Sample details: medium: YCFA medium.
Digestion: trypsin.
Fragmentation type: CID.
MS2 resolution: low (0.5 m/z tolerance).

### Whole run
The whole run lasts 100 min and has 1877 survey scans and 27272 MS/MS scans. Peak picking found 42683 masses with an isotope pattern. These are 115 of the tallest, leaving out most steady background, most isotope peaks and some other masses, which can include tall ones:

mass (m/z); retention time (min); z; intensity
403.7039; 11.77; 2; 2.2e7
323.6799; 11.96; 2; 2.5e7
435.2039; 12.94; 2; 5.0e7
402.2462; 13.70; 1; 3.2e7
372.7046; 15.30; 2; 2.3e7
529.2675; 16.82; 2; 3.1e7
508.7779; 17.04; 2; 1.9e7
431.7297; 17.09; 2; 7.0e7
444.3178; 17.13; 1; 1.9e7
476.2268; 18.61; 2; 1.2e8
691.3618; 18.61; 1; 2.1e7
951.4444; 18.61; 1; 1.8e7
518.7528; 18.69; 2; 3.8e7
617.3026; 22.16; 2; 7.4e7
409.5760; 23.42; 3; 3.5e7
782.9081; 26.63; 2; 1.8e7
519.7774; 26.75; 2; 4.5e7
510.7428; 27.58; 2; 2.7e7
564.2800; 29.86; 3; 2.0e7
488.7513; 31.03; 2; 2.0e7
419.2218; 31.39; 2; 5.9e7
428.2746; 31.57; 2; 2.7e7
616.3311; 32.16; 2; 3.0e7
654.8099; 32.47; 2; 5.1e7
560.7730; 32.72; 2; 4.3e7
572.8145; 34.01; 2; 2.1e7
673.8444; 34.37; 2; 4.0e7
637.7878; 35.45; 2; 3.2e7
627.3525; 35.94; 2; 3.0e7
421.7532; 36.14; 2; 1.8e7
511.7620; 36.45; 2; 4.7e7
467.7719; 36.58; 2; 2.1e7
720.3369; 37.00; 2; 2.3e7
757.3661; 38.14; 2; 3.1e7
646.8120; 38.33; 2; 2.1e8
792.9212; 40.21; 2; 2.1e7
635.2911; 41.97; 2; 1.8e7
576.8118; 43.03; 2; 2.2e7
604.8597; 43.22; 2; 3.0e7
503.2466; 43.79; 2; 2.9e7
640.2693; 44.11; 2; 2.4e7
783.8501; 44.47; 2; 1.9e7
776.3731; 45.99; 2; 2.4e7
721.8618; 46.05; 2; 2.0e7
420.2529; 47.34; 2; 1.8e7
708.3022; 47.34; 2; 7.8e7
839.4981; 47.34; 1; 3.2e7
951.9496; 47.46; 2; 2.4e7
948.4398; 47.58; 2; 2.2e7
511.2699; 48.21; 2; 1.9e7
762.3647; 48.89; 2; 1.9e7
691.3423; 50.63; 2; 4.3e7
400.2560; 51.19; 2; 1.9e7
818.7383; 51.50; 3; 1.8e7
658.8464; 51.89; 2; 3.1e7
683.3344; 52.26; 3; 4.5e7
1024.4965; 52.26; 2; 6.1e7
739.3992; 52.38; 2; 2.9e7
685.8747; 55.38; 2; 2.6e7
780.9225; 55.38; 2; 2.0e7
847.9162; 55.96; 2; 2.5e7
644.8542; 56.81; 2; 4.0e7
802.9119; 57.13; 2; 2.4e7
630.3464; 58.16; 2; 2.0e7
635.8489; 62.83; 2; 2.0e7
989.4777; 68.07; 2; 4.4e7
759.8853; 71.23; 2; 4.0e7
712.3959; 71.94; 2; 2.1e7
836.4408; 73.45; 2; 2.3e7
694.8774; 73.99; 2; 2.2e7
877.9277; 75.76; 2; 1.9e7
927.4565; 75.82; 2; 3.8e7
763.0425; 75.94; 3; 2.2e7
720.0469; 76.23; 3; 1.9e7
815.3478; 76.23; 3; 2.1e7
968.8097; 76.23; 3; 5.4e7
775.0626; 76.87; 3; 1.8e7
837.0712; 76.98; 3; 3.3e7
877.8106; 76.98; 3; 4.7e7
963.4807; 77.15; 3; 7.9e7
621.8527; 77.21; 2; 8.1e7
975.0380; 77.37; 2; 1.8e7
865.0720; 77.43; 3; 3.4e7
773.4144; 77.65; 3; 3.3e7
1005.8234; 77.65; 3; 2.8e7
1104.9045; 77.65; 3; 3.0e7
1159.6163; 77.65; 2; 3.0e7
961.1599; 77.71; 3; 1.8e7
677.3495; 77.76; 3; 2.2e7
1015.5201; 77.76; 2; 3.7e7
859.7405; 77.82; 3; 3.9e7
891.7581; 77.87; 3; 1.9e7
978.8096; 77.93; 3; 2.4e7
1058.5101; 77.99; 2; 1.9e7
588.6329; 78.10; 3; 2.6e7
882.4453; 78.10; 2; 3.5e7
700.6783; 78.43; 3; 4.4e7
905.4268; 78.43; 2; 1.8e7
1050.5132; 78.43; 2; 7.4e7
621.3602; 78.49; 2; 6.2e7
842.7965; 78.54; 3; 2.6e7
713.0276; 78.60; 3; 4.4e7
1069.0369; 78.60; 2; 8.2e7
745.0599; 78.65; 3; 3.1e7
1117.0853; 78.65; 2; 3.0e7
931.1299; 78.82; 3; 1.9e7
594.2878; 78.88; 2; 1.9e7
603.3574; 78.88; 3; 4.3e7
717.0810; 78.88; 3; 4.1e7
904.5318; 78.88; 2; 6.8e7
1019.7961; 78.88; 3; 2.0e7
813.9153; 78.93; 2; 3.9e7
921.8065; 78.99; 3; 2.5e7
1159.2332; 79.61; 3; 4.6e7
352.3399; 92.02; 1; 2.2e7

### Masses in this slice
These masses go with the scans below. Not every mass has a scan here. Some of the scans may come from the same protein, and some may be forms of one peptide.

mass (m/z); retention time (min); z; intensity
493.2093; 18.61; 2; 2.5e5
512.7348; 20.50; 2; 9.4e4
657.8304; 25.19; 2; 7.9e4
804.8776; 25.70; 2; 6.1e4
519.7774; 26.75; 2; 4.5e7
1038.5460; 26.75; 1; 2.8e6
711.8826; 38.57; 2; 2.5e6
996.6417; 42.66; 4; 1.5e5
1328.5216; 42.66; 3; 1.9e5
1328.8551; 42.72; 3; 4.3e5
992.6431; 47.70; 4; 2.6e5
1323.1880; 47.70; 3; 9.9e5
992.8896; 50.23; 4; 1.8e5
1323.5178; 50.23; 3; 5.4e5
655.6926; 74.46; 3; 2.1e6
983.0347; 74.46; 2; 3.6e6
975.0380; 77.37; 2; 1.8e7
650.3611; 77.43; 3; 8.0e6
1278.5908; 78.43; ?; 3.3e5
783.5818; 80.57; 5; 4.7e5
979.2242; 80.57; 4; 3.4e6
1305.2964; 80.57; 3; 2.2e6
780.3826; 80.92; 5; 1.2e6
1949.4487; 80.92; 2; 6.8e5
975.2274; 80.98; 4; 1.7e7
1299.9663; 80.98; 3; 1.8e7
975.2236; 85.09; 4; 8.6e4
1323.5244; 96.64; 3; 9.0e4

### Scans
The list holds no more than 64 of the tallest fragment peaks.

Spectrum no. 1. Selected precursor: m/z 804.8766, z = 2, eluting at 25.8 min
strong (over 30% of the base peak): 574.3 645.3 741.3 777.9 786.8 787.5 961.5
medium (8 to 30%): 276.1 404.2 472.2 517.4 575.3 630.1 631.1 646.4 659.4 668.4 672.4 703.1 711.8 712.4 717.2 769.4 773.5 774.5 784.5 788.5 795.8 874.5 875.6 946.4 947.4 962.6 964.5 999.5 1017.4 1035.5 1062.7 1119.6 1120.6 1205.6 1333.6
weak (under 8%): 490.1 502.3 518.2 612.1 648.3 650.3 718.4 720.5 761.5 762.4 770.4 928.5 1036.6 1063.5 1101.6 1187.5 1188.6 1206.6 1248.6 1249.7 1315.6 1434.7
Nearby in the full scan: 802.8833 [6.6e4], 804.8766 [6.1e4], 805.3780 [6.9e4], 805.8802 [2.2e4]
Candidates:
1. DASSEGTSTQAGLQTR [very strong]
From: Uncharacterized protein (SAMN02745229_03344, A0A1M6CGM0, Butyrivibrio fibrisolvens)
Annotated peaks: 276.1 (y2), 404.2 (y3), 472.2 (b5-H2O), 490.1 (b5), 517.4 (y4), 518.2 (y4 isotope), 574.3 (y5), 575.3 (y5 isotope), 645.3 (y6), 646.4 (y6 isotope), 648.3 (b7), 659.4 (y13-H2O^2), 668.4 (y13^2), 711.8 (y14^2), 773.5 (y7), 774.5 (y7 isotope), 795.8 (prec-H2O^2), 874.5 (y8), 875.6 (y8 isotope), 946.4 (b10-H2O), 961.5 (y9), 962.6 (y9 isotope), 964.5 (b10), 1017.4 (b11-H2O), 1035.5 (b11), 1036.6 (b11 isotope), 1062.7 (y10), 1063.5 (y10 isotope), 1101.6 (y11-H2O), 1119.6 (y11), 1120.6 (y11 isotope), 1187.5 (b13-H2O), 1205.6 (b13), 1206.6 (b13 isotope), 1248.6 (y12), 1249.7 (y12 isotope), 1315.6 (b14-H2O), 1333.6 (b14), 1434.7 (b15)

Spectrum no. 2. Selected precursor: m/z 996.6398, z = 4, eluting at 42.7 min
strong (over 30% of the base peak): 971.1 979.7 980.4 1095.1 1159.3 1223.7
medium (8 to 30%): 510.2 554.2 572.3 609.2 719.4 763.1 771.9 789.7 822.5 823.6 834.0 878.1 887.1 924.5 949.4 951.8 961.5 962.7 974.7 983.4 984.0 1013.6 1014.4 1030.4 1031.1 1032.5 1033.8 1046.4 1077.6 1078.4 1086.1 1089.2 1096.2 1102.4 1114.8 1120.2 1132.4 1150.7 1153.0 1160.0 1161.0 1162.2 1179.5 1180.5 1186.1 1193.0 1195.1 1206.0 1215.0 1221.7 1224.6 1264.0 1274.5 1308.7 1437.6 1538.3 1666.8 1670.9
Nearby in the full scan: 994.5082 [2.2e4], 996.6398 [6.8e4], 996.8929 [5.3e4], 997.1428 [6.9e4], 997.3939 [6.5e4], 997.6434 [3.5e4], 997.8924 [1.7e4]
Candidates:
1. EETTEEETTEEETGAEETGEETGSEDNGSSEAVTDM(+15.99)K [very strong]
From: Basic membrane protein A (SAMN02745229_00491, A0A1M5T516, Butyrivibrio fibrisolvens)
Annotated peaks: 510.2 (y4), 572.3 (b5-H2O), 609.2 (y5), 719.4 (b6), 771.9 (y15^2), 822.5 (y16^2), 887.1 (y17^2), 949.4 (b8), 951.8 (y18^2), 971.1 (y19-H2O^2), 979.7 (y19^2), 983.4 (y9), 1013.6 (b18^2), 1030.4 (y20^2), 1032.5 (b9-H2O), 1095.1 (y21^2), 1159.3 (y22^2), 1179.5 (b10), 1180.5 (b10 isotope), 1195.1 (y23^2), 1221.7 (b22^2), 1223.7 (y24^2), 1274.5 (y25^2), 1308.7 (b11), 1437.6 (b12), 1666.8 (b15)

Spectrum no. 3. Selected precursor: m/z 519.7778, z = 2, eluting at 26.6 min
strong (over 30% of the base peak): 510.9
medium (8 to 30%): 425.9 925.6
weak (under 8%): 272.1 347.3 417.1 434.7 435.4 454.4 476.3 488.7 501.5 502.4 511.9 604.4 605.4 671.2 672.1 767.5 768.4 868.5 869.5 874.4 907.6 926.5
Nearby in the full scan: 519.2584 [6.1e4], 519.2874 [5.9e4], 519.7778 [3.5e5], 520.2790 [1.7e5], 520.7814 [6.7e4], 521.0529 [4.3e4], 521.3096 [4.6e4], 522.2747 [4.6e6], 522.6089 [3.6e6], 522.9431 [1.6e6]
Candidates:
1. IGTYQESIK [very strong]
From: Basic membrane protein A (SAMN02745229_00491, A0A1M5T516, Butyrivibrio fibrisolvens)
Annotated peaks: 347.3 (y3), 425.9 (y7-H2O^2), 434.7 (y7^2), 454.4 (y8-H2O^2), 476.3 (y4), 510.9 (prec-H2O^2), 604.4 (y5), 605.4 (y5 isotope), 767.5 (y6), 768.4 (y6 isotope), 868.5 (y7), 869.5 (y7 isotope), 925.6 (y8), 926.5 (y8 isotope)

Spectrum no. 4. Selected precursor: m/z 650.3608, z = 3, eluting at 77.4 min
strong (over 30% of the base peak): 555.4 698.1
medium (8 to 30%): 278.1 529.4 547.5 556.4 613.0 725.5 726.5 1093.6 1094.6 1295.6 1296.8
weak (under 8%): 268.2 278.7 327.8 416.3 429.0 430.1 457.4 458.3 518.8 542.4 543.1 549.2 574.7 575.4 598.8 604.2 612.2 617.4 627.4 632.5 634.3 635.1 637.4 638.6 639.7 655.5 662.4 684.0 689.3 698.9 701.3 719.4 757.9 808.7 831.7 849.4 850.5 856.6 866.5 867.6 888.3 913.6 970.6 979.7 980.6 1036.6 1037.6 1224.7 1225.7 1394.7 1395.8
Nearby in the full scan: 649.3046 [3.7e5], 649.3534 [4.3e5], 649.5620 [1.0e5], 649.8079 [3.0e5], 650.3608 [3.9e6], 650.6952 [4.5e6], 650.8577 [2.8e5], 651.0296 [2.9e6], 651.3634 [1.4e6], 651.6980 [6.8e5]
Candidates:
1. LGYTNLGFLGGMAVPAVIR [very strong]
From: Basic membrane protein A (SAMN02745229_00491, A0A1M5T516, Butyrivibrio fibrisolvens)
Annotated peaks: 278.1 (y5^2), 327.8 (y6^2), 457.4 (y9^2), 458.3 (y4), 542.4 (y11^2), 547.5 (b11^2), 549.2 (b5), 555.4 (y5), 556.4 (y5 isotope), 613.0 (b12^2), 637.4 (y6-NH3), 662.4 (b6), 698.1 (b14^2), 719.4 (b7), 725.5 (y7), 726.5 (y7 isotope), 757.9 (y15^2), 849.4 (b8-NH3), 856.6 (y8), 866.5 (b8), 867.6 (b8 isotope), 913.6 (y9), 970.6 (y10), 979.7 (b9), 980.6 (b9 isotope), 1036.6 (b10), 1037.6 (b10 isotope), 1093.6 (b11), 1094.6 (b11 isotope), 1224.7 (b12), 1225.7 (b12 isotope), 1295.6 (b13), 1296.8 (b13 isotope), 1394.7 (b14), 1395.8 (b14 isotope)

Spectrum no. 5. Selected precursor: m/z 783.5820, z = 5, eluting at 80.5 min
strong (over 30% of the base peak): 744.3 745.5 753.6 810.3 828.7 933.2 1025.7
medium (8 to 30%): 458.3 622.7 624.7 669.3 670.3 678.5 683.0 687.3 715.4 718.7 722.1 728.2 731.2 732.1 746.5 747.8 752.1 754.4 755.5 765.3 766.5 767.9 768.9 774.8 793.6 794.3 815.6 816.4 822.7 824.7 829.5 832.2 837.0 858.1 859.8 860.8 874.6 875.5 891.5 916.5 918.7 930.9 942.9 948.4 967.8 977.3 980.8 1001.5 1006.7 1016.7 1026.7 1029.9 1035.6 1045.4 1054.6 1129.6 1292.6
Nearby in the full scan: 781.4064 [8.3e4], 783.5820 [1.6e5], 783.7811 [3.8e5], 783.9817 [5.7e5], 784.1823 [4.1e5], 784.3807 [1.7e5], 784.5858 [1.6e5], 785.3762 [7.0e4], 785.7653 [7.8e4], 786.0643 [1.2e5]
Candidates:
1. VSSIEQAIDEGYNVIVM(+15.99)PGYAFAEAVVETAGDNPDVK [strong]
From: Basic membrane protein A (SAMN02745229_00491, A0A1M5T516, Butyrivibrio fibrisolvens)
Annotated peaks: 458.3 (y4), 669.3 (y6-H2O), 687.3 (y6), 715.4 (b7), 744.3 (y7), 745.5 (y7 isotope), 753.6 (b14^2), 810.3 (b8-H2O or b15^2), 815.6 (y8), 828.7 (b8), 829.5 (b8 isotope), 916.5 (y9), 933.2 (b17^2), 977.3 (y19^2), 1025.7 (y20^2), 1045.4 (y10), 1054.6 (b10-H2O), 1129.6 (b11), 1292.6 (b12)

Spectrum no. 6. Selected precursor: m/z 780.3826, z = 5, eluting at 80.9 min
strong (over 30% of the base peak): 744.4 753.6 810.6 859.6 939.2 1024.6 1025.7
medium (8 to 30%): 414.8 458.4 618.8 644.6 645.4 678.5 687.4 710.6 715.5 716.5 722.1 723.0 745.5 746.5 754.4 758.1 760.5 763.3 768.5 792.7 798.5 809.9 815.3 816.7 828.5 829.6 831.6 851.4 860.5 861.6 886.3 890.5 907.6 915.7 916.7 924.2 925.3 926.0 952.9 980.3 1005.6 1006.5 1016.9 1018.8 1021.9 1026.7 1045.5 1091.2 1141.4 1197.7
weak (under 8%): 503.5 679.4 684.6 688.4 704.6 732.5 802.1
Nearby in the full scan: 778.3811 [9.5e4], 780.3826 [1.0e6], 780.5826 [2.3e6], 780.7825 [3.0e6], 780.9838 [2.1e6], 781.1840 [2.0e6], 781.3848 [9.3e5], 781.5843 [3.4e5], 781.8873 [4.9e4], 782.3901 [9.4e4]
Compared with scan 5, this peptide measures about 16.00 Da lighter. Shared peaks include scan 5's b8, b14^2, y4, y6, y7, y8, y10 and y20^2.
Candidates:
1. VSSIEQAIDEGYNVIVMPGYAFAEAVVETAGDNPDVK [strong]
From: Basic membrane protein A (SAMN02745229_00491, A0A1M5T516, Butyrivibrio fibrisolvens)
Annotated peaks: 458.4 (y4), 687.4 (y6), 688.4 (y6 isotope), 715.5 (b7), 716.5 (b7 isotope), 744.4 (y7), 745.5 (y7 isotope), 753.6 (b14^2), 758.1 (y15^2), 815.3 (y8), 828.5 (b8), 831.6 (y16^2), 859.6 (b16^2), 1025.7 (y20^2), 1045.5 (y10), 1091.2 (y21^2)

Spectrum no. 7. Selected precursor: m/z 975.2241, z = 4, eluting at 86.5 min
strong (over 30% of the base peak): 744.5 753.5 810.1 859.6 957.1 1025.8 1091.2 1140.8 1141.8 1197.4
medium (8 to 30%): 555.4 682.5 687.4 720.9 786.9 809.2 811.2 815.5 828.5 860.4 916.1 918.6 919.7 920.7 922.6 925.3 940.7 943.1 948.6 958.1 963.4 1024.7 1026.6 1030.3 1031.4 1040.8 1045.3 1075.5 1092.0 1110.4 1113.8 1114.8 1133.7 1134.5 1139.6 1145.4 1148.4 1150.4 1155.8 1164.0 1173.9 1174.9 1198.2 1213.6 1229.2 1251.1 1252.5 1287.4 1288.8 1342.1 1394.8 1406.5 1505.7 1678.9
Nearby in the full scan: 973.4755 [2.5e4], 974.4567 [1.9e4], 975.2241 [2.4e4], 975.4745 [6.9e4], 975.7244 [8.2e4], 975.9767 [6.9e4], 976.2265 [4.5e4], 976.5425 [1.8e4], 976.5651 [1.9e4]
Same neutral mass as scan 6, in a different charge state, but 6 min later. Recurring here: scan 6's b14^2, b16^2, y6, y7, y8, y10, y20^2 and y21^2.
Candidates:
1. VSSIEQAIDEGYNVIVMPGYAFAEAVVETAGDNPDVK [strong]
From: Basic membrane protein A (SAMN02745229_00491, A0A1M5T516, Butyrivibrio fibrisolvens)
Annotated peaks: 687.4 (y6), 744.5 (y7), 753.5 (b14^2), 810.1 (b15^2), 815.5 (y8), 828.5 (b8), 859.6 (b16^2), 948.6 (y18^2), 1025.8 (y20^2), 1045.3 (y10), 1091.2 (y21^2), 1140.8 (y22^2), 1197.4 (y23^2), 1406.5 (b13), 1505.7 (b14)

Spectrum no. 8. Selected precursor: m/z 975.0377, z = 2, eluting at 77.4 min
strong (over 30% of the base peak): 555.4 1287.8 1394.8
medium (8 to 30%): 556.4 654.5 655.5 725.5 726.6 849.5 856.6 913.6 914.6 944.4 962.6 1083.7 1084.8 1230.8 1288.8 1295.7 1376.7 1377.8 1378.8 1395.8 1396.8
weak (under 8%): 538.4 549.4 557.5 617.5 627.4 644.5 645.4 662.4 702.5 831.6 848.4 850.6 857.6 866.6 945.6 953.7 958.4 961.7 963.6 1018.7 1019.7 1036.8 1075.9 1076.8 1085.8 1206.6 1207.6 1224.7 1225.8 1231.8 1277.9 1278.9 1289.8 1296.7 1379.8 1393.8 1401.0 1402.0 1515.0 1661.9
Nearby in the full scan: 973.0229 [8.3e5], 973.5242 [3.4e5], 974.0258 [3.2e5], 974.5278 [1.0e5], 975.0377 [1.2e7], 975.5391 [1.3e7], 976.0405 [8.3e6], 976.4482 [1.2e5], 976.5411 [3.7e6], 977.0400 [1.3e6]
Same neutral mass as scan 4, in a different charge state and at about the same time. The peaks in common include scan 4's b8, b12, b13, b14, y5, y7, y8 and y9.
Candidates:
1. LGYTNLGFLGGMAVPAVIR [very strong]
From: Basic membrane protein A (SAMN02745229_00491, A0A1M5T516, Butyrivibrio fibrisolvens)
Annotated peaks: 538.4 (y5-NH3), 549.4 (b5), 555.4 (y5), 556.4 (y5 isotope), 645.4 (b6-NH3), 654.5 (y6), 655.5 (y6 isotope), 662.4 (b6), 702.5 (b7-NH3), 725.5 (y7), 726.6 (y7 isotope), 849.5 (b8-NH3), 850.6 (b8-NH3 isotope), 856.6 (y8), 857.6 (y8 isotope), 866.6 (b8), 913.6 (y9), 914.6 (y9 isotope), 961.7 (b9-H2O), 962.6 (b9-NH3), 963.6 (b9-NH3 isotope), 1018.7 (b10-H2O), 1083.7 (y11), 1084.8 (y11 isotope), 1206.6 (b12-H2O), 1207.6 (b12-NH3), 1224.7 (b12), 1225.8 (b12 isotope), 1230.8 (y12), 1231.8 (y12 isotope), 1287.8 (y13), 1288.8 (y13 isotope), 1295.7 (b13), 1296.7 (b13 isotope), 1376.7 (b14-H2O), 1377.8 (b14-NH3), 1378.8 (b14-NH3 isotope), 1394.8 (b14), 1395.8 (b14 isotope), 1515.0 (y15), 1661.9 (b17)

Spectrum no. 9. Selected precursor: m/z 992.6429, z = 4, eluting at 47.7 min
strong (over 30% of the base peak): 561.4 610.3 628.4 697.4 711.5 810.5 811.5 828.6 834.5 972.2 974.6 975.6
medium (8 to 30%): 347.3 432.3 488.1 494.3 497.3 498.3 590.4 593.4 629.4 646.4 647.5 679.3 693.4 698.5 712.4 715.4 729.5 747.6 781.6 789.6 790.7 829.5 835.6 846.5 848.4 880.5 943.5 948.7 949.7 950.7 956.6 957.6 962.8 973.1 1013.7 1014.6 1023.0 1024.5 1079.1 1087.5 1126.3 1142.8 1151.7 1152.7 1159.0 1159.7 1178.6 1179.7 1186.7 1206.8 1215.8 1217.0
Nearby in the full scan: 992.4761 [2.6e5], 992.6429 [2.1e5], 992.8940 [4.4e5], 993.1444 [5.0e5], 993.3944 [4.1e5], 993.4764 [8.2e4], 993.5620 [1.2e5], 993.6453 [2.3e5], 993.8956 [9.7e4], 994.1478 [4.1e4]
Relative to scan 2, this peptide measures about 15.99 Da lighter. The peaks in common include scan 2's b10. Moved by the same mass, divided by the ion's charge: scan 2's y4 to 494.3, y5 to 593.4, y18^2 to 943.5, y22^2 to 1151.7, y24^2 to 1215.8.
Candidates:
1. EETTEEETTEEETGAEETGEETGSEDNGSSEAVTDMK [strong]
From: Basic membrane protein A (SAMN02745229_00491, A0A1M5T516, Butyrivibrio fibrisolvens)
Annotated peaks: 494.3 (y4), 590.4 (b5), 593.4 (y5), 646.4 (y6-H2O), 848.4 (b7), 880.5 (y8), 943.5 (y18^2), 949.7 (b8 or y9-H2O), 972.2 (y19^2), 1013.7 (b18^2 or y20-H2O^2), 1024.5 (y10), 1151.7 (y22^2), 1179.7 (b10), 1215.8 (y24^2)

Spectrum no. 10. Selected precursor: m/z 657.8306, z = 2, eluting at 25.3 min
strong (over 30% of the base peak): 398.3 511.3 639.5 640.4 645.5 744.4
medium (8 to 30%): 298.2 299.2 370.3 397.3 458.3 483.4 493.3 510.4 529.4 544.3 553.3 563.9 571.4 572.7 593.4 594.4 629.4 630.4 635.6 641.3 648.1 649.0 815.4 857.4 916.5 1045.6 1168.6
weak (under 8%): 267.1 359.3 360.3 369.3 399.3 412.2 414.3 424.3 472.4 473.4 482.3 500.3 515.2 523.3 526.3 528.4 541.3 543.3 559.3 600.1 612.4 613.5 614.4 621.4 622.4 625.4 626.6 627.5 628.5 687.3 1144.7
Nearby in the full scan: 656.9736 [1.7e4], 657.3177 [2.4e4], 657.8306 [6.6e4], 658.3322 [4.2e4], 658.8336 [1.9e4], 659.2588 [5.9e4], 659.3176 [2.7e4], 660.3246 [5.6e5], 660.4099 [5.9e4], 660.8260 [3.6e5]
Compared with scan 7, the neutral mass is about 2583.22 Da lighter. Shared peaks include scan 7's y6, y7, y8 and y10.
Candidates:
1. AVVETAGDNPDVK [very strong]
From: Basic membrane protein A (SAMN02745229_00491, A0A1M5T516, Butyrivibrio fibrisolvens)
Annotated peaks: 458.3 (y4), 472.4 (a5), 482.3 (b5-H2O), 500.3 (b5), 523.3 (y10^2), 543.3 (a6), 553.3 (b6-H2O), 563.9 (y11-H2O^2), 571.4 (b6), 622.4 (y12^2), 649.0 (prec-H2O^2), 687.3 (y6), 744.4 (y7), 815.4 (y8), 857.4 (b9), 916.5 (y9), 1045.6 (y10), 1144.7 (y11), 1168.6 (b12)

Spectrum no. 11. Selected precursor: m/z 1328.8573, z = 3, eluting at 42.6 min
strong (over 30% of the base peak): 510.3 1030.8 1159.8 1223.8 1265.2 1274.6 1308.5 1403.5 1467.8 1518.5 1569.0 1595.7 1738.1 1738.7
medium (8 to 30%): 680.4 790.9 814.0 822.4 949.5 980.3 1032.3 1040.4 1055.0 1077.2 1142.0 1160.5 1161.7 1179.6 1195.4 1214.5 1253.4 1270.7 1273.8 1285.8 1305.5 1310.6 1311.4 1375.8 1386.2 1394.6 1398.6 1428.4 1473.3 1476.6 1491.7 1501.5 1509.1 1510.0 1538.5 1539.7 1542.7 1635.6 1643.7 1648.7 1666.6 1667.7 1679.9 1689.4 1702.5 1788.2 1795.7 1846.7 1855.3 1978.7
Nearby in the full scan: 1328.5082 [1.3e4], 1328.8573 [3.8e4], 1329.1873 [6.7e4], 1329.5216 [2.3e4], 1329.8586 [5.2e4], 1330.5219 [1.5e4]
Against scan 2, this peptide measures about 1.02 Da heavier. Shared peaks include that scan's b11, b15, y4, y20^2, y22^2, y23^2, y24^2 and y25^2.
Candidates:
1. EETTEEETTEEETGAEETGEETGSEDN(+0.98)GSSEAVTDM(+15.99)K [weak]
2. EETTEEETTEEETGAEETGEETGSEDNGSSEAVTDM(+15.99)K at M+1 [very weak]
From: Basic membrane protein A (SAMN02745229_00491, A0A1M5T516, Butyrivibrio fibrisolvens)
Annotated peaks (top candidate): 510.3 (y4), 680.4 (y6), 949.5 (b8), 980.3 (y19^2), 1030.8 (y20^2), 1032.3 (b9-H2O), 1040.4 (y10), 1159.8 (y22^2), 1179.6 (b10), 1195.4 (y23^2), 1223.8 (y24^2), 1270.7 (y12), 1274.6 (y25^2), 1308.5 (b11), 1394.6 (y27-H2O^2), 1403.5 (y27^2), 1467.8 (y28^2), 1473.3 (b27^2), 1501.5 (b28^2), 1518.5 (y29^2), 1538.5 (b13), 1539.7 (b13 isotope), 1569.0 (y30^2), 1595.7 (b14), 1648.7 (b15-H2O), 1666.6 (b15), 1667.7 (b15 isotope), 1679.9 (b32-H2O^2), 1738.1 (b33^2), 1795.7 (b16)

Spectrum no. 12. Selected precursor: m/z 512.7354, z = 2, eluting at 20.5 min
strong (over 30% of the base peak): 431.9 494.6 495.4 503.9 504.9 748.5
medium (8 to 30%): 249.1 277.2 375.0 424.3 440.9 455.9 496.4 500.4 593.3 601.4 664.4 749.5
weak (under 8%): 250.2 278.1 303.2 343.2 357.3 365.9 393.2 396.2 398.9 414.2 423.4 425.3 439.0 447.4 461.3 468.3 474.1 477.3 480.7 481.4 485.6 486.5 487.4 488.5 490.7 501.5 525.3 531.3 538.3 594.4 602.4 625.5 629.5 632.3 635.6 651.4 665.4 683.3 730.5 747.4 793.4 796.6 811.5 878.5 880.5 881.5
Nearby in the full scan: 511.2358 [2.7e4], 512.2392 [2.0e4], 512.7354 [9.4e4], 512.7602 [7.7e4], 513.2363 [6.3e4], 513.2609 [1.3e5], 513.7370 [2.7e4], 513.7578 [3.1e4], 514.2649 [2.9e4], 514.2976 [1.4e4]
Candidates:
1. GSSEAVTDMK [very strong]
From: Basic membrane protein A (SAMN02745229_00491, A0A1M5T516, Butyrivibrio fibrisolvens)
Annotated peaks: 343.2 (b4-H2O), 393.2 (y3), 414.2 (b5-H2O), 431.9 (y8-H2O^2), 440.9 (y8^2), 477.3 (y4-NH3), 503.9 (prec-H2O^2), 531.3 (b6), 593.3 (y5), 594.4 (y5 isotope), 632.3 (b7), 664.4 (y6), 665.4 (y6 isotope), 747.4 (b8), 793.4 (y7), 878.5 (b9), 880.5 (y8), 881.5 (y8 isotope)

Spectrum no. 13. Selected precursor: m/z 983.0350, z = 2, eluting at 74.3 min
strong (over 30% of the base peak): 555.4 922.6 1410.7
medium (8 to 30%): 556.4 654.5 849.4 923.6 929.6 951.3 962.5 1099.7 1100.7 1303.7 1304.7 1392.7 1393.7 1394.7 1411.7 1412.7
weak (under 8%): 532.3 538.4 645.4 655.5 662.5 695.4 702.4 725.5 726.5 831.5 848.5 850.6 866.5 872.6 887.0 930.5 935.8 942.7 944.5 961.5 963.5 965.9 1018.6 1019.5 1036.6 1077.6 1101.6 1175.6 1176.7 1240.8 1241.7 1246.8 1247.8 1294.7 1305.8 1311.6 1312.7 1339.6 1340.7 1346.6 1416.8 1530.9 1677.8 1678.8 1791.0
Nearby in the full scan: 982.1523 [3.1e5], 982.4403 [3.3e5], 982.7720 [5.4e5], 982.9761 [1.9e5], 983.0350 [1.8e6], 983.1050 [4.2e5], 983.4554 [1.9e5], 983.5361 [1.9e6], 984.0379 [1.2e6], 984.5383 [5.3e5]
Against scan 8, the neutral mass is about 15.99 Da heavier. The peaks in common include that scan's b6, b8, y5, y6 and y7. Shifted by that mass: that scan's b12 to 1240.8, b13 to 1311.6, b14 to 1410.7, b17 to 1677.8, y8 to 872.6.
Candidates:
1. LGYTNLGFLGGM(+15.99)AVPAVIR [very strong]
From: Basic membrane protein A (SAMN02745229_00491, A0A1M5T516, Butyrivibrio fibrisolvens)
Annotated peaks: 532.3 (b5-NH3), 538.4 (y5-NH3), 555.4 (y5), 556.4 (y5 isotope), 645.4 (b6-NH3), 654.5 (y6), 655.5 (y6 isotope), 662.5 (b6), 702.4 (b7-NH3), 725.5 (y7), 726.5 (y7 isotope), 848.5 (b8-H2O), 849.4 (b8-NH3), 850.6 (b8-NH3 isotope), 866.5 (b8), 872.6 (y8), 929.6 (y9), 930.5 (y9 isotope), 961.5 (b9-H2O), 962.5 (b9-NH3), 963.5 (b9-NH3 isotope), 1018.6 (b10-H2O), 1019.5 (b10-NH3), 1036.6 (b10), 1099.7 (y11), 1100.7 (y11 isotope), 1240.8 (b12), 1241.7 (b12 isotope), 1246.8 (y12), 1247.8 (y12 isotope), 1294.7 (b13-NH3), 1303.7 (y13), 1304.7 (y13 isotope), 1311.6 (b13), 1312.7 (b13 isotope), 1392.7 (b14-H2O), 1393.7 (b14-NH3), 1394.7 (b14-NH3 isotope), 1410.7 (b14), 1411.7 (b14 isotope), 1416.8 (y14), 1530.9 (y15), 1677.8 (b17), 1678.8 (b17 isotope), 1791.0 (b18)

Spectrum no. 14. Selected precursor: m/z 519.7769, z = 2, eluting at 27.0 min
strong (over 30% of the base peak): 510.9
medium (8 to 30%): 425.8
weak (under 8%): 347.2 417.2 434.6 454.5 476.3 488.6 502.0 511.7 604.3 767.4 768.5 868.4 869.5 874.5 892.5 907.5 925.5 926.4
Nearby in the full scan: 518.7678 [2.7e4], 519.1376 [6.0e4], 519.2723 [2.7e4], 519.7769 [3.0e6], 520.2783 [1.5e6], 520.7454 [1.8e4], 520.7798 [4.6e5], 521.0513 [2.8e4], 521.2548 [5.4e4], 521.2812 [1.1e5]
Same precursor as scan 3 and at about the same time. Shared peaks include that scan's y3, y4, y5, y6, y7, y7^2 and y8.
Candidates:
1. IGTYQESIK [very strong]
From: Basic membrane protein A (SAMN02745229_00491, A0A1M5T516, Butyrivibrio fibrisolvens)
Annotated peaks: 347.2 (y3), 417.2 (b4-H2O), 425.8 (y7-H2O^2), 434.6 (y7^2), 476.3 (y4), 510.9 (prec-H2O^2), 604.3 (y5), 767.4 (y6), 768.5 (y6 isotope), 868.4 (y7), 869.5 (y7 isotope), 892.5 (b8), 925.5 (y8), 926.4 (y8 isotope)

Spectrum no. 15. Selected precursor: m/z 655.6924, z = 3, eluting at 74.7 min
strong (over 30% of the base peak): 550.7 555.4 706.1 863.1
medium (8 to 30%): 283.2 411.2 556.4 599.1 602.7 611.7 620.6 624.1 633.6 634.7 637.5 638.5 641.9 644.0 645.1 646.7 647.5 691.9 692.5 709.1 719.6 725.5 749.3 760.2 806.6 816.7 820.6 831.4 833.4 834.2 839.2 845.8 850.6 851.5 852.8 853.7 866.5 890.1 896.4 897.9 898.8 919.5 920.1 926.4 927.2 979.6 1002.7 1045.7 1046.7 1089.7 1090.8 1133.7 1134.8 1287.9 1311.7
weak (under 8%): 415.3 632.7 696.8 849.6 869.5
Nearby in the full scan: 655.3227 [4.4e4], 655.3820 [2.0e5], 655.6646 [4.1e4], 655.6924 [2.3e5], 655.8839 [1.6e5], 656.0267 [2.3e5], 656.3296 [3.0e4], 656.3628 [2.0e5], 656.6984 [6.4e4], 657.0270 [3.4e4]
Same neutral mass as scan 13, at another charge and at about the same time. The peaks in common include scan 13's b8, b13, y5 and y7.
Candidates:
1. LGYTNLGFLGGM(+15.99)AVPAVIR [very strong]
From: Basic membrane protein A (SAMN02745229_00491, A0A1M5T516, Butyrivibrio fibrisolvens)
Annotated peaks: 550.7 (y11^2), 555.4 (y5), 556.4 (y5 isotope), 624.1 (y12^2), 637.5 (y6-NH3), 696.8 (b14-H2O^2), 706.1 (b14^2), 709.1 (y14^2), 719.6 (b7), 725.5 (y7), 816.7 (y16^2), 849.6 (b8-NH3), 866.5 (b8), 896.4 (b18^2), 897.9 (y17^2), 979.6 (b9), 1311.7 (b13)

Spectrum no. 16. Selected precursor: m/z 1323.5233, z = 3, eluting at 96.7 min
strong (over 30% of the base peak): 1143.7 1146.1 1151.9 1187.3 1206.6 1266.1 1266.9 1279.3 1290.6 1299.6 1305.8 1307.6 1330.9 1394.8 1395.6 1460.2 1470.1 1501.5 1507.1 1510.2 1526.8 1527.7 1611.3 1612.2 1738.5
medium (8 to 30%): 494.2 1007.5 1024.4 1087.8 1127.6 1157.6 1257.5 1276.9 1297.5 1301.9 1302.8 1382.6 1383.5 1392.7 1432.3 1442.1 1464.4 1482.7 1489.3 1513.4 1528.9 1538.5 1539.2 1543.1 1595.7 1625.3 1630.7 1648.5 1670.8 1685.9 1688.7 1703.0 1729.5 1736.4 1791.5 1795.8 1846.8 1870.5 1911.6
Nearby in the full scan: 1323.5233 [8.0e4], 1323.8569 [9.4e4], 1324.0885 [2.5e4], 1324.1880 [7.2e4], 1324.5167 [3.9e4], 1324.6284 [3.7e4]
Compared with scan 9, the neutral mass is about 1.01 Da heavier. Recurring here: that scan's y4, y10 and y22^2.
Candidates:
1. EETTEEETTEEETGAEETGEETGSEDN(+0.98)GSSEAVTDMK [moderate]
From: Basic membrane protein A (SAMN02745229_00491, A0A1M5T516, Butyrivibrio fibrisolvens), if the peptide is right
Annotated peaks: 494.2 (y4), 1007.5 (y10-NH3), 1024.4 (y10), 1087.8 (y21^2), 1151.9 (y22^2), 1187.3 (y23^2), 1257.5 (y25-H2O^2), 1330.9 (y26^2), 1395.6 (y27^2), 1460.2 (y28^2), 1501.5 (b28^2), 1538.5 (b13), 1595.7 (b14), 1648.5 (b15-H2O), 1688.7 (b32^2), 1738.5 (b33^2), 1795.8 (b16)

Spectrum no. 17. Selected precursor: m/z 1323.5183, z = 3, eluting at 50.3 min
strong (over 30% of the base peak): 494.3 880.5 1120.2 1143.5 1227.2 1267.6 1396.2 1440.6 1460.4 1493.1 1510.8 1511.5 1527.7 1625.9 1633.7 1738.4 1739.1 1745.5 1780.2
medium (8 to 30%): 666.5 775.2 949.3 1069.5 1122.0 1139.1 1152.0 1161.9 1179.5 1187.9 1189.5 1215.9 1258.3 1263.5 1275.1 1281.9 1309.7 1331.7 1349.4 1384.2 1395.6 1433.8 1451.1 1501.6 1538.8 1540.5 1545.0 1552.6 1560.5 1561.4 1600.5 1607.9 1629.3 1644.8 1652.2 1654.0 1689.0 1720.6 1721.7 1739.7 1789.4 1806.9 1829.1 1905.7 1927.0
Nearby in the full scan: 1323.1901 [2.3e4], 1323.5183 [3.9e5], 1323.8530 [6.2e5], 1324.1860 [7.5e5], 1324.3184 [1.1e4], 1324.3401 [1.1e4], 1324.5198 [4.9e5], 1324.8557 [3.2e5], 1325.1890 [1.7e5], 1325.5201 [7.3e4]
Against scan 9, this peptide measures about 0.99 Da heavier. Shared peaks include scan 9's b10, y4, y8, y22^2 and y24^2.
Candidates:
1. EETTEEETTEEETGAEETGEETGSEDN(+0.98)GSSEAVTDMK [moderate]
From: Basic membrane protein A (SAMN02745229_00491, A0A1M5T516, Butyrivibrio fibrisolvens), if the peptide is right
Annotated peaks: 494.3 (y4), 880.5 (y8), 949.3 (b8), 1152.0 (y22^2), 1179.5 (b10), 1187.9 (y23^2), 1215.9 (y24^2), 1395.6 (y27^2), 1451.1 (y28-H2O^2), 1460.4 (y28^2), 1501.6 (b28^2 or y29-H2O^2), 1510.8 (y29^2), 1527.7 (y15), 1538.8 (b13), 1545.0 (b29^2), 1625.9 (y31^2), 1689.0 (b32^2), 1738.4 (b33^2), 1739.7 (y17-H2O)

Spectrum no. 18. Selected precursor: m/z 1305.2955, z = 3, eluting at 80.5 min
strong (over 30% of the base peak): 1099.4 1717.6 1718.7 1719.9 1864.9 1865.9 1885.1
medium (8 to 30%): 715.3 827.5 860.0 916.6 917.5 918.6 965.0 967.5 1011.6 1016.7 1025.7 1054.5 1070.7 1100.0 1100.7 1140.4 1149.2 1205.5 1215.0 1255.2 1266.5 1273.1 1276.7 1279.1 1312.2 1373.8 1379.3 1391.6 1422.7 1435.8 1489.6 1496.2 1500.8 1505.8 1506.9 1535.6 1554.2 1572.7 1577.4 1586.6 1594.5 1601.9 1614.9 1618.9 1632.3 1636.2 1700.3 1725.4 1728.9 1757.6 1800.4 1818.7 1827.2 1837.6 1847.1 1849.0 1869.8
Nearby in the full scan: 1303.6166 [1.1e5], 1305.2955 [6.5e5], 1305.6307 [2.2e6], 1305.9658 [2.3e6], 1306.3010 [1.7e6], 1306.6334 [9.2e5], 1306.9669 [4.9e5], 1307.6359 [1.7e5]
The same neutral mass as scan 5, in a different charge state and at about the same time. The peaks in common include scan 5's b7, y9 and y20^2.
Candidates:
1. VSSIEQAIDEGYNVIVM(+15.99)PGYAFAEAVVETAGDNPDVK [weak]
From: Basic membrane protein A (SAMN02745229_00491, A0A1M5T516, Butyrivibrio fibrisolvens), if the peptide is right
Annotated peaks: 715.3 (b7), 916.6 (y9), 1025.7 (y20^2), 1054.5 (b10-H2O), 1099.4 (y21^2), 1205.5 (y23^2), 1505.8 (b14), 1506.9 (b14 isotope), 1601.9 (b15-NH3), 1618.9 (b15), 1636.2 (y31^2), 1700.3 (y32^2), 1717.6 (b16), 1718.7 (b16 isotope), 1728.9 (b33^2), 1864.9 (b17 or y35^2)

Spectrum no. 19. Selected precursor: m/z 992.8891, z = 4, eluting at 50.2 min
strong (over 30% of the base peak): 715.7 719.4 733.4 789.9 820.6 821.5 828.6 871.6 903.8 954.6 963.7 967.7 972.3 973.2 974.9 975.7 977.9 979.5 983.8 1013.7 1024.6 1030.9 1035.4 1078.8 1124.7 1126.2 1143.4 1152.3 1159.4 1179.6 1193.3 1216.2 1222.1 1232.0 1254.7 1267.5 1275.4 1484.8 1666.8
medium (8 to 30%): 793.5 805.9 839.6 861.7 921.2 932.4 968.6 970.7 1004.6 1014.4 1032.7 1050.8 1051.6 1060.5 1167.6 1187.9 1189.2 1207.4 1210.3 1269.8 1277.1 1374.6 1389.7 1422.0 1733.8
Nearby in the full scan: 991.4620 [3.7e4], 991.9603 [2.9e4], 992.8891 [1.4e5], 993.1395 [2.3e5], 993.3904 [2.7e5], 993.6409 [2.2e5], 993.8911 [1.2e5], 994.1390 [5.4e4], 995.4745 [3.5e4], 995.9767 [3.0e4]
Against scan 9, the neutral mass is about 0.98 Da heavier. Recurring here: scan 9's b10, y10 and y24^2.
Candidates:
1. EETTEEETTEEETGAEETGEETGSEDN(+0.98)GSSEAVTDMK [weak]
From: Basic membrane protein A (SAMN02745229_00491, A0A1M5T516, Butyrivibrio fibrisolvens), if the peptide is right
Annotated peaks: 719.4 (b6), 793.5 (y7), 967.7 (y9), 968.6 (y9 isotope), 1004.6 (b18-H2O^2), 1013.7 (b18^2), 1024.6 (y10), 1050.8 (b9), 1152.3 (y22^2), 1179.6 (b10), 1187.9 (y23^2), 1216.2 (y24^2), 1254.7 (y12), 1666.8 (b15)

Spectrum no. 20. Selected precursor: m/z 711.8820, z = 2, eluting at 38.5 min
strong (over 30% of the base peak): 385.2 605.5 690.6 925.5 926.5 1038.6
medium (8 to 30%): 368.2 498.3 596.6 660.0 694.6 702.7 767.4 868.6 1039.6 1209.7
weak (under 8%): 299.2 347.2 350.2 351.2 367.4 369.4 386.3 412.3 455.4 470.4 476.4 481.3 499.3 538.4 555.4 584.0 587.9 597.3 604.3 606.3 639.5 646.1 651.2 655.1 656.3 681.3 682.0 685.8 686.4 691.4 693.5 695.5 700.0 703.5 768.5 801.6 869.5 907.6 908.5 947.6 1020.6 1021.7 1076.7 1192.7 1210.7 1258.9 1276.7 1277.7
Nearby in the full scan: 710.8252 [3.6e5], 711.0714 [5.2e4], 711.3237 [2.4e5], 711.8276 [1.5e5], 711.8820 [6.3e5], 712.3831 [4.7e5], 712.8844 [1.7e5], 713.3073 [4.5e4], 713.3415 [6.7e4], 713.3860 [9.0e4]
Compared with scan 3, this peptide measures about 384.21 Da heavier. Recurring here: scan 3's y3, y4, y5, y6, y7 and y8.
Candidates:
1. NVK(+43.01)IGTYQESIK [strong]
From: Basic membrane protein A (SAMN02745229_00491, A0A1M5T516, Butyrivibrio fibrisolvens)
Annotated peaks: 347.2 (y3), 367.4 (b3-H2O), 368.2 (b3-NH3), 369.4 (b3-NH3 isotope), 385.2 (b3), 386.3 (b3 isotope), 476.4 (y4), 481.3 (b4-NH3), 498.3 (b4), 499.3 (b4 isotope), 538.4 (b5-NH3), 555.4 (b5), 596.6 (y10-H2O^2), 604.3 (y5), 605.5 (y10^2), 639.5 (b6-NH3), 655.1 (y11^2), 702.7 (prec-H2O^2), 767.4 (y6), 768.5 (y6 isotope), 868.6 (y7), 869.5 (y7 isotope), 907.6 (y8-H2O), 925.5 (y8), 926.5 (y8 isotope), 947.6 (b8), 1020.6 (y9-H2O), 1038.6 (y9), 1039.6 (y9 isotope), 1192.7 (y10-NH3), 1209.7 (y10), 1210.7 (y10 isotope), 1276.7 (b11)

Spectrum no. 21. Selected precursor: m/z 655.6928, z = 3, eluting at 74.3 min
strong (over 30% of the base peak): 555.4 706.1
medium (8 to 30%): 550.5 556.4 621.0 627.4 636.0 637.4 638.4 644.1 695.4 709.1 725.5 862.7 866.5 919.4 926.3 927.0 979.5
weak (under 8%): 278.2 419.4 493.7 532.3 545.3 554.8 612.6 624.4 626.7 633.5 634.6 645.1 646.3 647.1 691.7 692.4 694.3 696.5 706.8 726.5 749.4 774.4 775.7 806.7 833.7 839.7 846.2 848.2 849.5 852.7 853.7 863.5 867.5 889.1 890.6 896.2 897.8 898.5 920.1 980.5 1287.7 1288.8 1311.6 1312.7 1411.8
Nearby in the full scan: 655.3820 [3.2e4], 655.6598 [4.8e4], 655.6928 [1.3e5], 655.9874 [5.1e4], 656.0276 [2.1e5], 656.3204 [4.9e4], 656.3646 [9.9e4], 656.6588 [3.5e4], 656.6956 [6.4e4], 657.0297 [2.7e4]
The same neutral mass as scan 13, at another charge and at about the same time. Shared peaks include scan 13's b8, b13, y5 and y7.
Candidates:
1. LGYTNLGFLGGM(+15.99)AVPAVIR [strong]
From: Basic membrane protein A (SAMN02745229_00491, A0A1M5T516, Butyrivibrio fibrisolvens)
Annotated peaks: 278.2 (y5^2), 493.7 (y10^2), 532.3 (b5-NH3), 550.5 (y11^2), 555.4 (y5), 556.4 (y5 isotope), 621.0 (b12^2), 637.4 (y6-NH3), 706.1 (b14^2), 709.1 (y14^2), 725.5 (y7), 849.5 (b8-NH3), 866.5 (b8), 867.5 (b8 isotope), 926.3 (y18^2), 979.5 (b9), 980.5 (b9 isotope), 1311.6 (b13), 1312.7 (b13 isotope)

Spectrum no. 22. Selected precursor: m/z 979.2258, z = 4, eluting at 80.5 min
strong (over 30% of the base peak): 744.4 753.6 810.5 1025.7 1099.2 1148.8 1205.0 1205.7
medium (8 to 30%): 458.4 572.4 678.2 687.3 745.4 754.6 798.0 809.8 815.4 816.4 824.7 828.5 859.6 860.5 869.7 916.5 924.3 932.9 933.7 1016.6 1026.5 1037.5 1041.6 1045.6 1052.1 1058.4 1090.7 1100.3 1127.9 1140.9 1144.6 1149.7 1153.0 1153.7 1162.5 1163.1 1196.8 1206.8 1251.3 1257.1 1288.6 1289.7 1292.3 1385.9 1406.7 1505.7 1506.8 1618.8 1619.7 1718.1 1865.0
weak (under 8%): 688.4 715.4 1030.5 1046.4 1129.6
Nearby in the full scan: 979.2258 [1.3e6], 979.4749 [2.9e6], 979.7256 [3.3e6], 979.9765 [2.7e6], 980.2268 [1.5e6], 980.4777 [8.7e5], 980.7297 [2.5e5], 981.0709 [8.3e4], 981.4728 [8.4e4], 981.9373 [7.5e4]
The same neutral mass as scan 5, in a different charge state and at about the same time. Shared peaks include that scan's b14^2, y4, y6, y7, y8, y9, y10 and y20^2.
Candidates:
1. VSSIEQAIDEGYNVIVM(+15.99)PGYAFAEAVVETAGDNPDVK [strong]
From: Basic membrane protein A (SAMN02745229_00491, A0A1M5T516, Butyrivibrio fibrisolvens)
Annotated peaks: 458.4 (y4), 572.4 (y5), 687.3 (y6), 715.4 (b7), 744.4 (y7), 745.4 (y7 isotope), 753.6 (b14^2), 810.5 (b8-H2O), 815.4 (y8), 816.4 (y8 isotope), 828.5 (b8), 859.6 (b16^2), 916.5 (y9), 1016.6 (y20-H2O^2), 1025.7 (y20^2), 1045.6 (y10), 1046.4 (y10 isotope), 1099.2 (y21^2), 1129.6 (b11), 1144.6 (y11), 1148.8 (y22^2), 1205.0 (y23^2), 1385.9 (b26^2), 1406.7 (b13), 1505.7 (b14), 1506.8 (b14 isotope), 1618.8 (b15), 1619.7 (b15 isotope)

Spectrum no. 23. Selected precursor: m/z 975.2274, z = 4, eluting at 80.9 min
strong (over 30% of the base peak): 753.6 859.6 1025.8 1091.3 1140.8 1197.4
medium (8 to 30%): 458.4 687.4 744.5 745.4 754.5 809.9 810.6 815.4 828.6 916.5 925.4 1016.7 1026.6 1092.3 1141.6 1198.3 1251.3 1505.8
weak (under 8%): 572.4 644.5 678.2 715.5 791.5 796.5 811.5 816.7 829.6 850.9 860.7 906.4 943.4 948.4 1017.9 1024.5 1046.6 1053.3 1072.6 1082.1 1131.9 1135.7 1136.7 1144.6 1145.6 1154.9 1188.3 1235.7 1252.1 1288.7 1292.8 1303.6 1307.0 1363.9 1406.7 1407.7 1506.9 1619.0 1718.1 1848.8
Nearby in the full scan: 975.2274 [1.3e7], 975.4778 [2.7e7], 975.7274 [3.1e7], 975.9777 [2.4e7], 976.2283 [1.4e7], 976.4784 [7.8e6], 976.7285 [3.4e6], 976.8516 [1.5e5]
Same neutral mass as scan 6, at another charge and at about the same time. Shared peaks include scan 6's b14^2, b16^2, y4, y6, y7, y8, y20^2 and y21^2.
Candidates:
1. VSSIEQAIDEGYNVIVMPGYAFAEAVVETAGDNPDVK [very strong]
From: Basic membrane protein A (SAMN02745229_00491, A0A1M5T516, Butyrivibrio fibrisolvens)
Annotated peaks: 458.4 (y4), 572.4 (y5), 644.5 (b6), 687.4 (y6), 715.5 (b7), 744.5 (y7), 745.4 (y7 isotope), 753.6 (b14^2), 809.9 (b15^2), 810.6 (b8-H2O), 815.4 (y8), 828.6 (b8), 829.6 (b8 isotope), 859.6 (b16^2), 916.5 (y9), 943.4 (b9), 948.4 (y18^2), 1016.7 (y20-H2O^2), 1025.8 (y20^2), 1072.6 (b10), 1082.1 (y21-H2O^2), 1091.3 (y21^2), 1140.8 (y22^2), 1144.6 (y11), 1145.6 (y11 isotope), 1188.3 (y23-H2O^2), 1197.4 (y23^2), 1406.7 (b13), 1407.7 (b13 isotope), 1505.8 (b14), 1506.9 (b14 isotope), 1718.1 (b16)

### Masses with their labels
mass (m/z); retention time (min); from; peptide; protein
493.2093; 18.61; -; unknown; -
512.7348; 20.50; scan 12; GSSEAVTDMK; Basic membrane protein A (A0A1M5T516)
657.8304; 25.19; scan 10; AVVETAGDNPDVK; Basic membrane protein A (A0A1M5T516)
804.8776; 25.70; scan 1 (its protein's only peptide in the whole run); DASSEGTSTQAGLQTR; Uncharacterized protein (A0A1M6CGM0) (rests on one peptide)
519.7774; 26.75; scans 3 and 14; IGTYQESIK; Basic membrane protein A (A0A1M5T516)
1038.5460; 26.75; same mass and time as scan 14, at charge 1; IGTYQESIK; Basic membrane protein A (A0A1M5T516)
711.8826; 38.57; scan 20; NVK(+43.01)IGTYQESIK; Basic membrane protein A (A0A1M5T516)
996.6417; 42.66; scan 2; EETTEEETTEEETGAEETGEETGSEDNGSSEAVTDM(+15.99)K; Basic membrane protein A (A0A1M5T516)
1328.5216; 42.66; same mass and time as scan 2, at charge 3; EETTEEETTEEETGAEETGEETGSEDNGSSEAVTDM(+15.99)K; Basic membrane protein A (A0A1M5T516)
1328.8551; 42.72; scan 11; EETTEEETTEEETGAEETGEETGSEDN(+0.98)GSSEAVTDM(+15.99)K (uncertain); Basic membrane protein A (A0A1M5T516)
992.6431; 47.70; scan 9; EETTEEETTEEETGAEETGEETGSEDNGSSEAVTDMK; Basic membrane protein A (A0A1M5T516)
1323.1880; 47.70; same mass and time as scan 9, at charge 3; EETTEEETTEEETGAEETGEETGSEDNGSSEAVTDMK; Basic membrane protein A (A0A1M5T516)
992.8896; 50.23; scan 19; EETTEEETTEEETGAEETGEETGSEDN(+0.98)GSSEAVTDMK (uncertain); Basic membrane protein A (A0A1M5T516), if the peptide is right
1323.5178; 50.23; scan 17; EETTEEETTEEETGAEETGEETGSEDN(+0.98)GSSEAVTDMK (uncertain); Basic membrane protein A (A0A1M5T516), if the peptide is right
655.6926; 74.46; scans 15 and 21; LGYTNLGFLGGM(+15.99)AVPAVIR; Basic membrane protein A (A0A1M5T516)
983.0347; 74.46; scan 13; LGYTNLGFLGGM(+15.99)AVPAVIR; Basic membrane protein A (A0A1M5T516)
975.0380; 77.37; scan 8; LGYTNLGFLGGMAVPAVIR; Basic membrane protein A (A0A1M5T516)
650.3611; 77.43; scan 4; LGYTNLGFLGGMAVPAVIR; Basic membrane protein A (A0A1M5T516)
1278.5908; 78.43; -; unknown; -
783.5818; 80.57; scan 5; VSSIEQAIDEGYNVIVM(+15.99)PGYAFAEAVVETAGDNPDVK; Basic membrane protein A (A0A1M5T516)
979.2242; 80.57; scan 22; VSSIEQAIDEGYNVIVM(+15.99)PGYAFAEAVVETAGDNPDVK; Basic membrane protein A (A0A1M5T516)
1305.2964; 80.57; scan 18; VSSIEQAIDEGYNVIVM(+15.99)PGYAFAEAVVETAGDNPDVK (uncertain); Basic membrane protein A (A0A1M5T516), if the peptide is right
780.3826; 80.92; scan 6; VSSIEQAIDEGYNVIVMPGYAFAEAVVETAGDNPDVK; Basic membrane protein A (A0A1M5T516)
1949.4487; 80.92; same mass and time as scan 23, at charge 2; VSSIEQAIDEGYNVIVMPGYAFAEAVVETAGDNPDVK; Basic membrane protein A (A0A1M5T516)
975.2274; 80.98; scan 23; VSSIEQAIDEGYNVIVMPGYAFAEAVVETAGDNPDVK; Basic membrane protein A (A0A1M5T516)
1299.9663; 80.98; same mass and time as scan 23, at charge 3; VSSIEQAIDEGYNVIVMPGYAFAEAVVETAGDNPDVK; Basic membrane protein A (A0A1M5T516)
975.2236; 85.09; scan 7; VSSIEQAIDEGYNVIVMPGYAFAEAVVETAGDNPDVK; Basic membrane protein A (A0A1M5T516)
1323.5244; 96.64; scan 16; EETTEEETTEEETGAEETGEETGSEDN(+0.98)GSSEAVTDMK (uncertain); Basic membrane protein A (A0A1M5T516), if the peptide is right

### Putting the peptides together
- Scans 2, 3, 4, 5, 6, 7, 8, 9, 10, 11, 12, 13, 14, 15, 20, 21, 22 and 23: 7 peptides of Basic membrane protein A (SAMN02745229_00491, A0A1M5T516, Butyrivibrio fibrisolvens). These scans cover residues 40-76, 124-160, 206-224 and 411-422 of its 422 residues. Scans 16, 17, 18 and 19 may belong here too.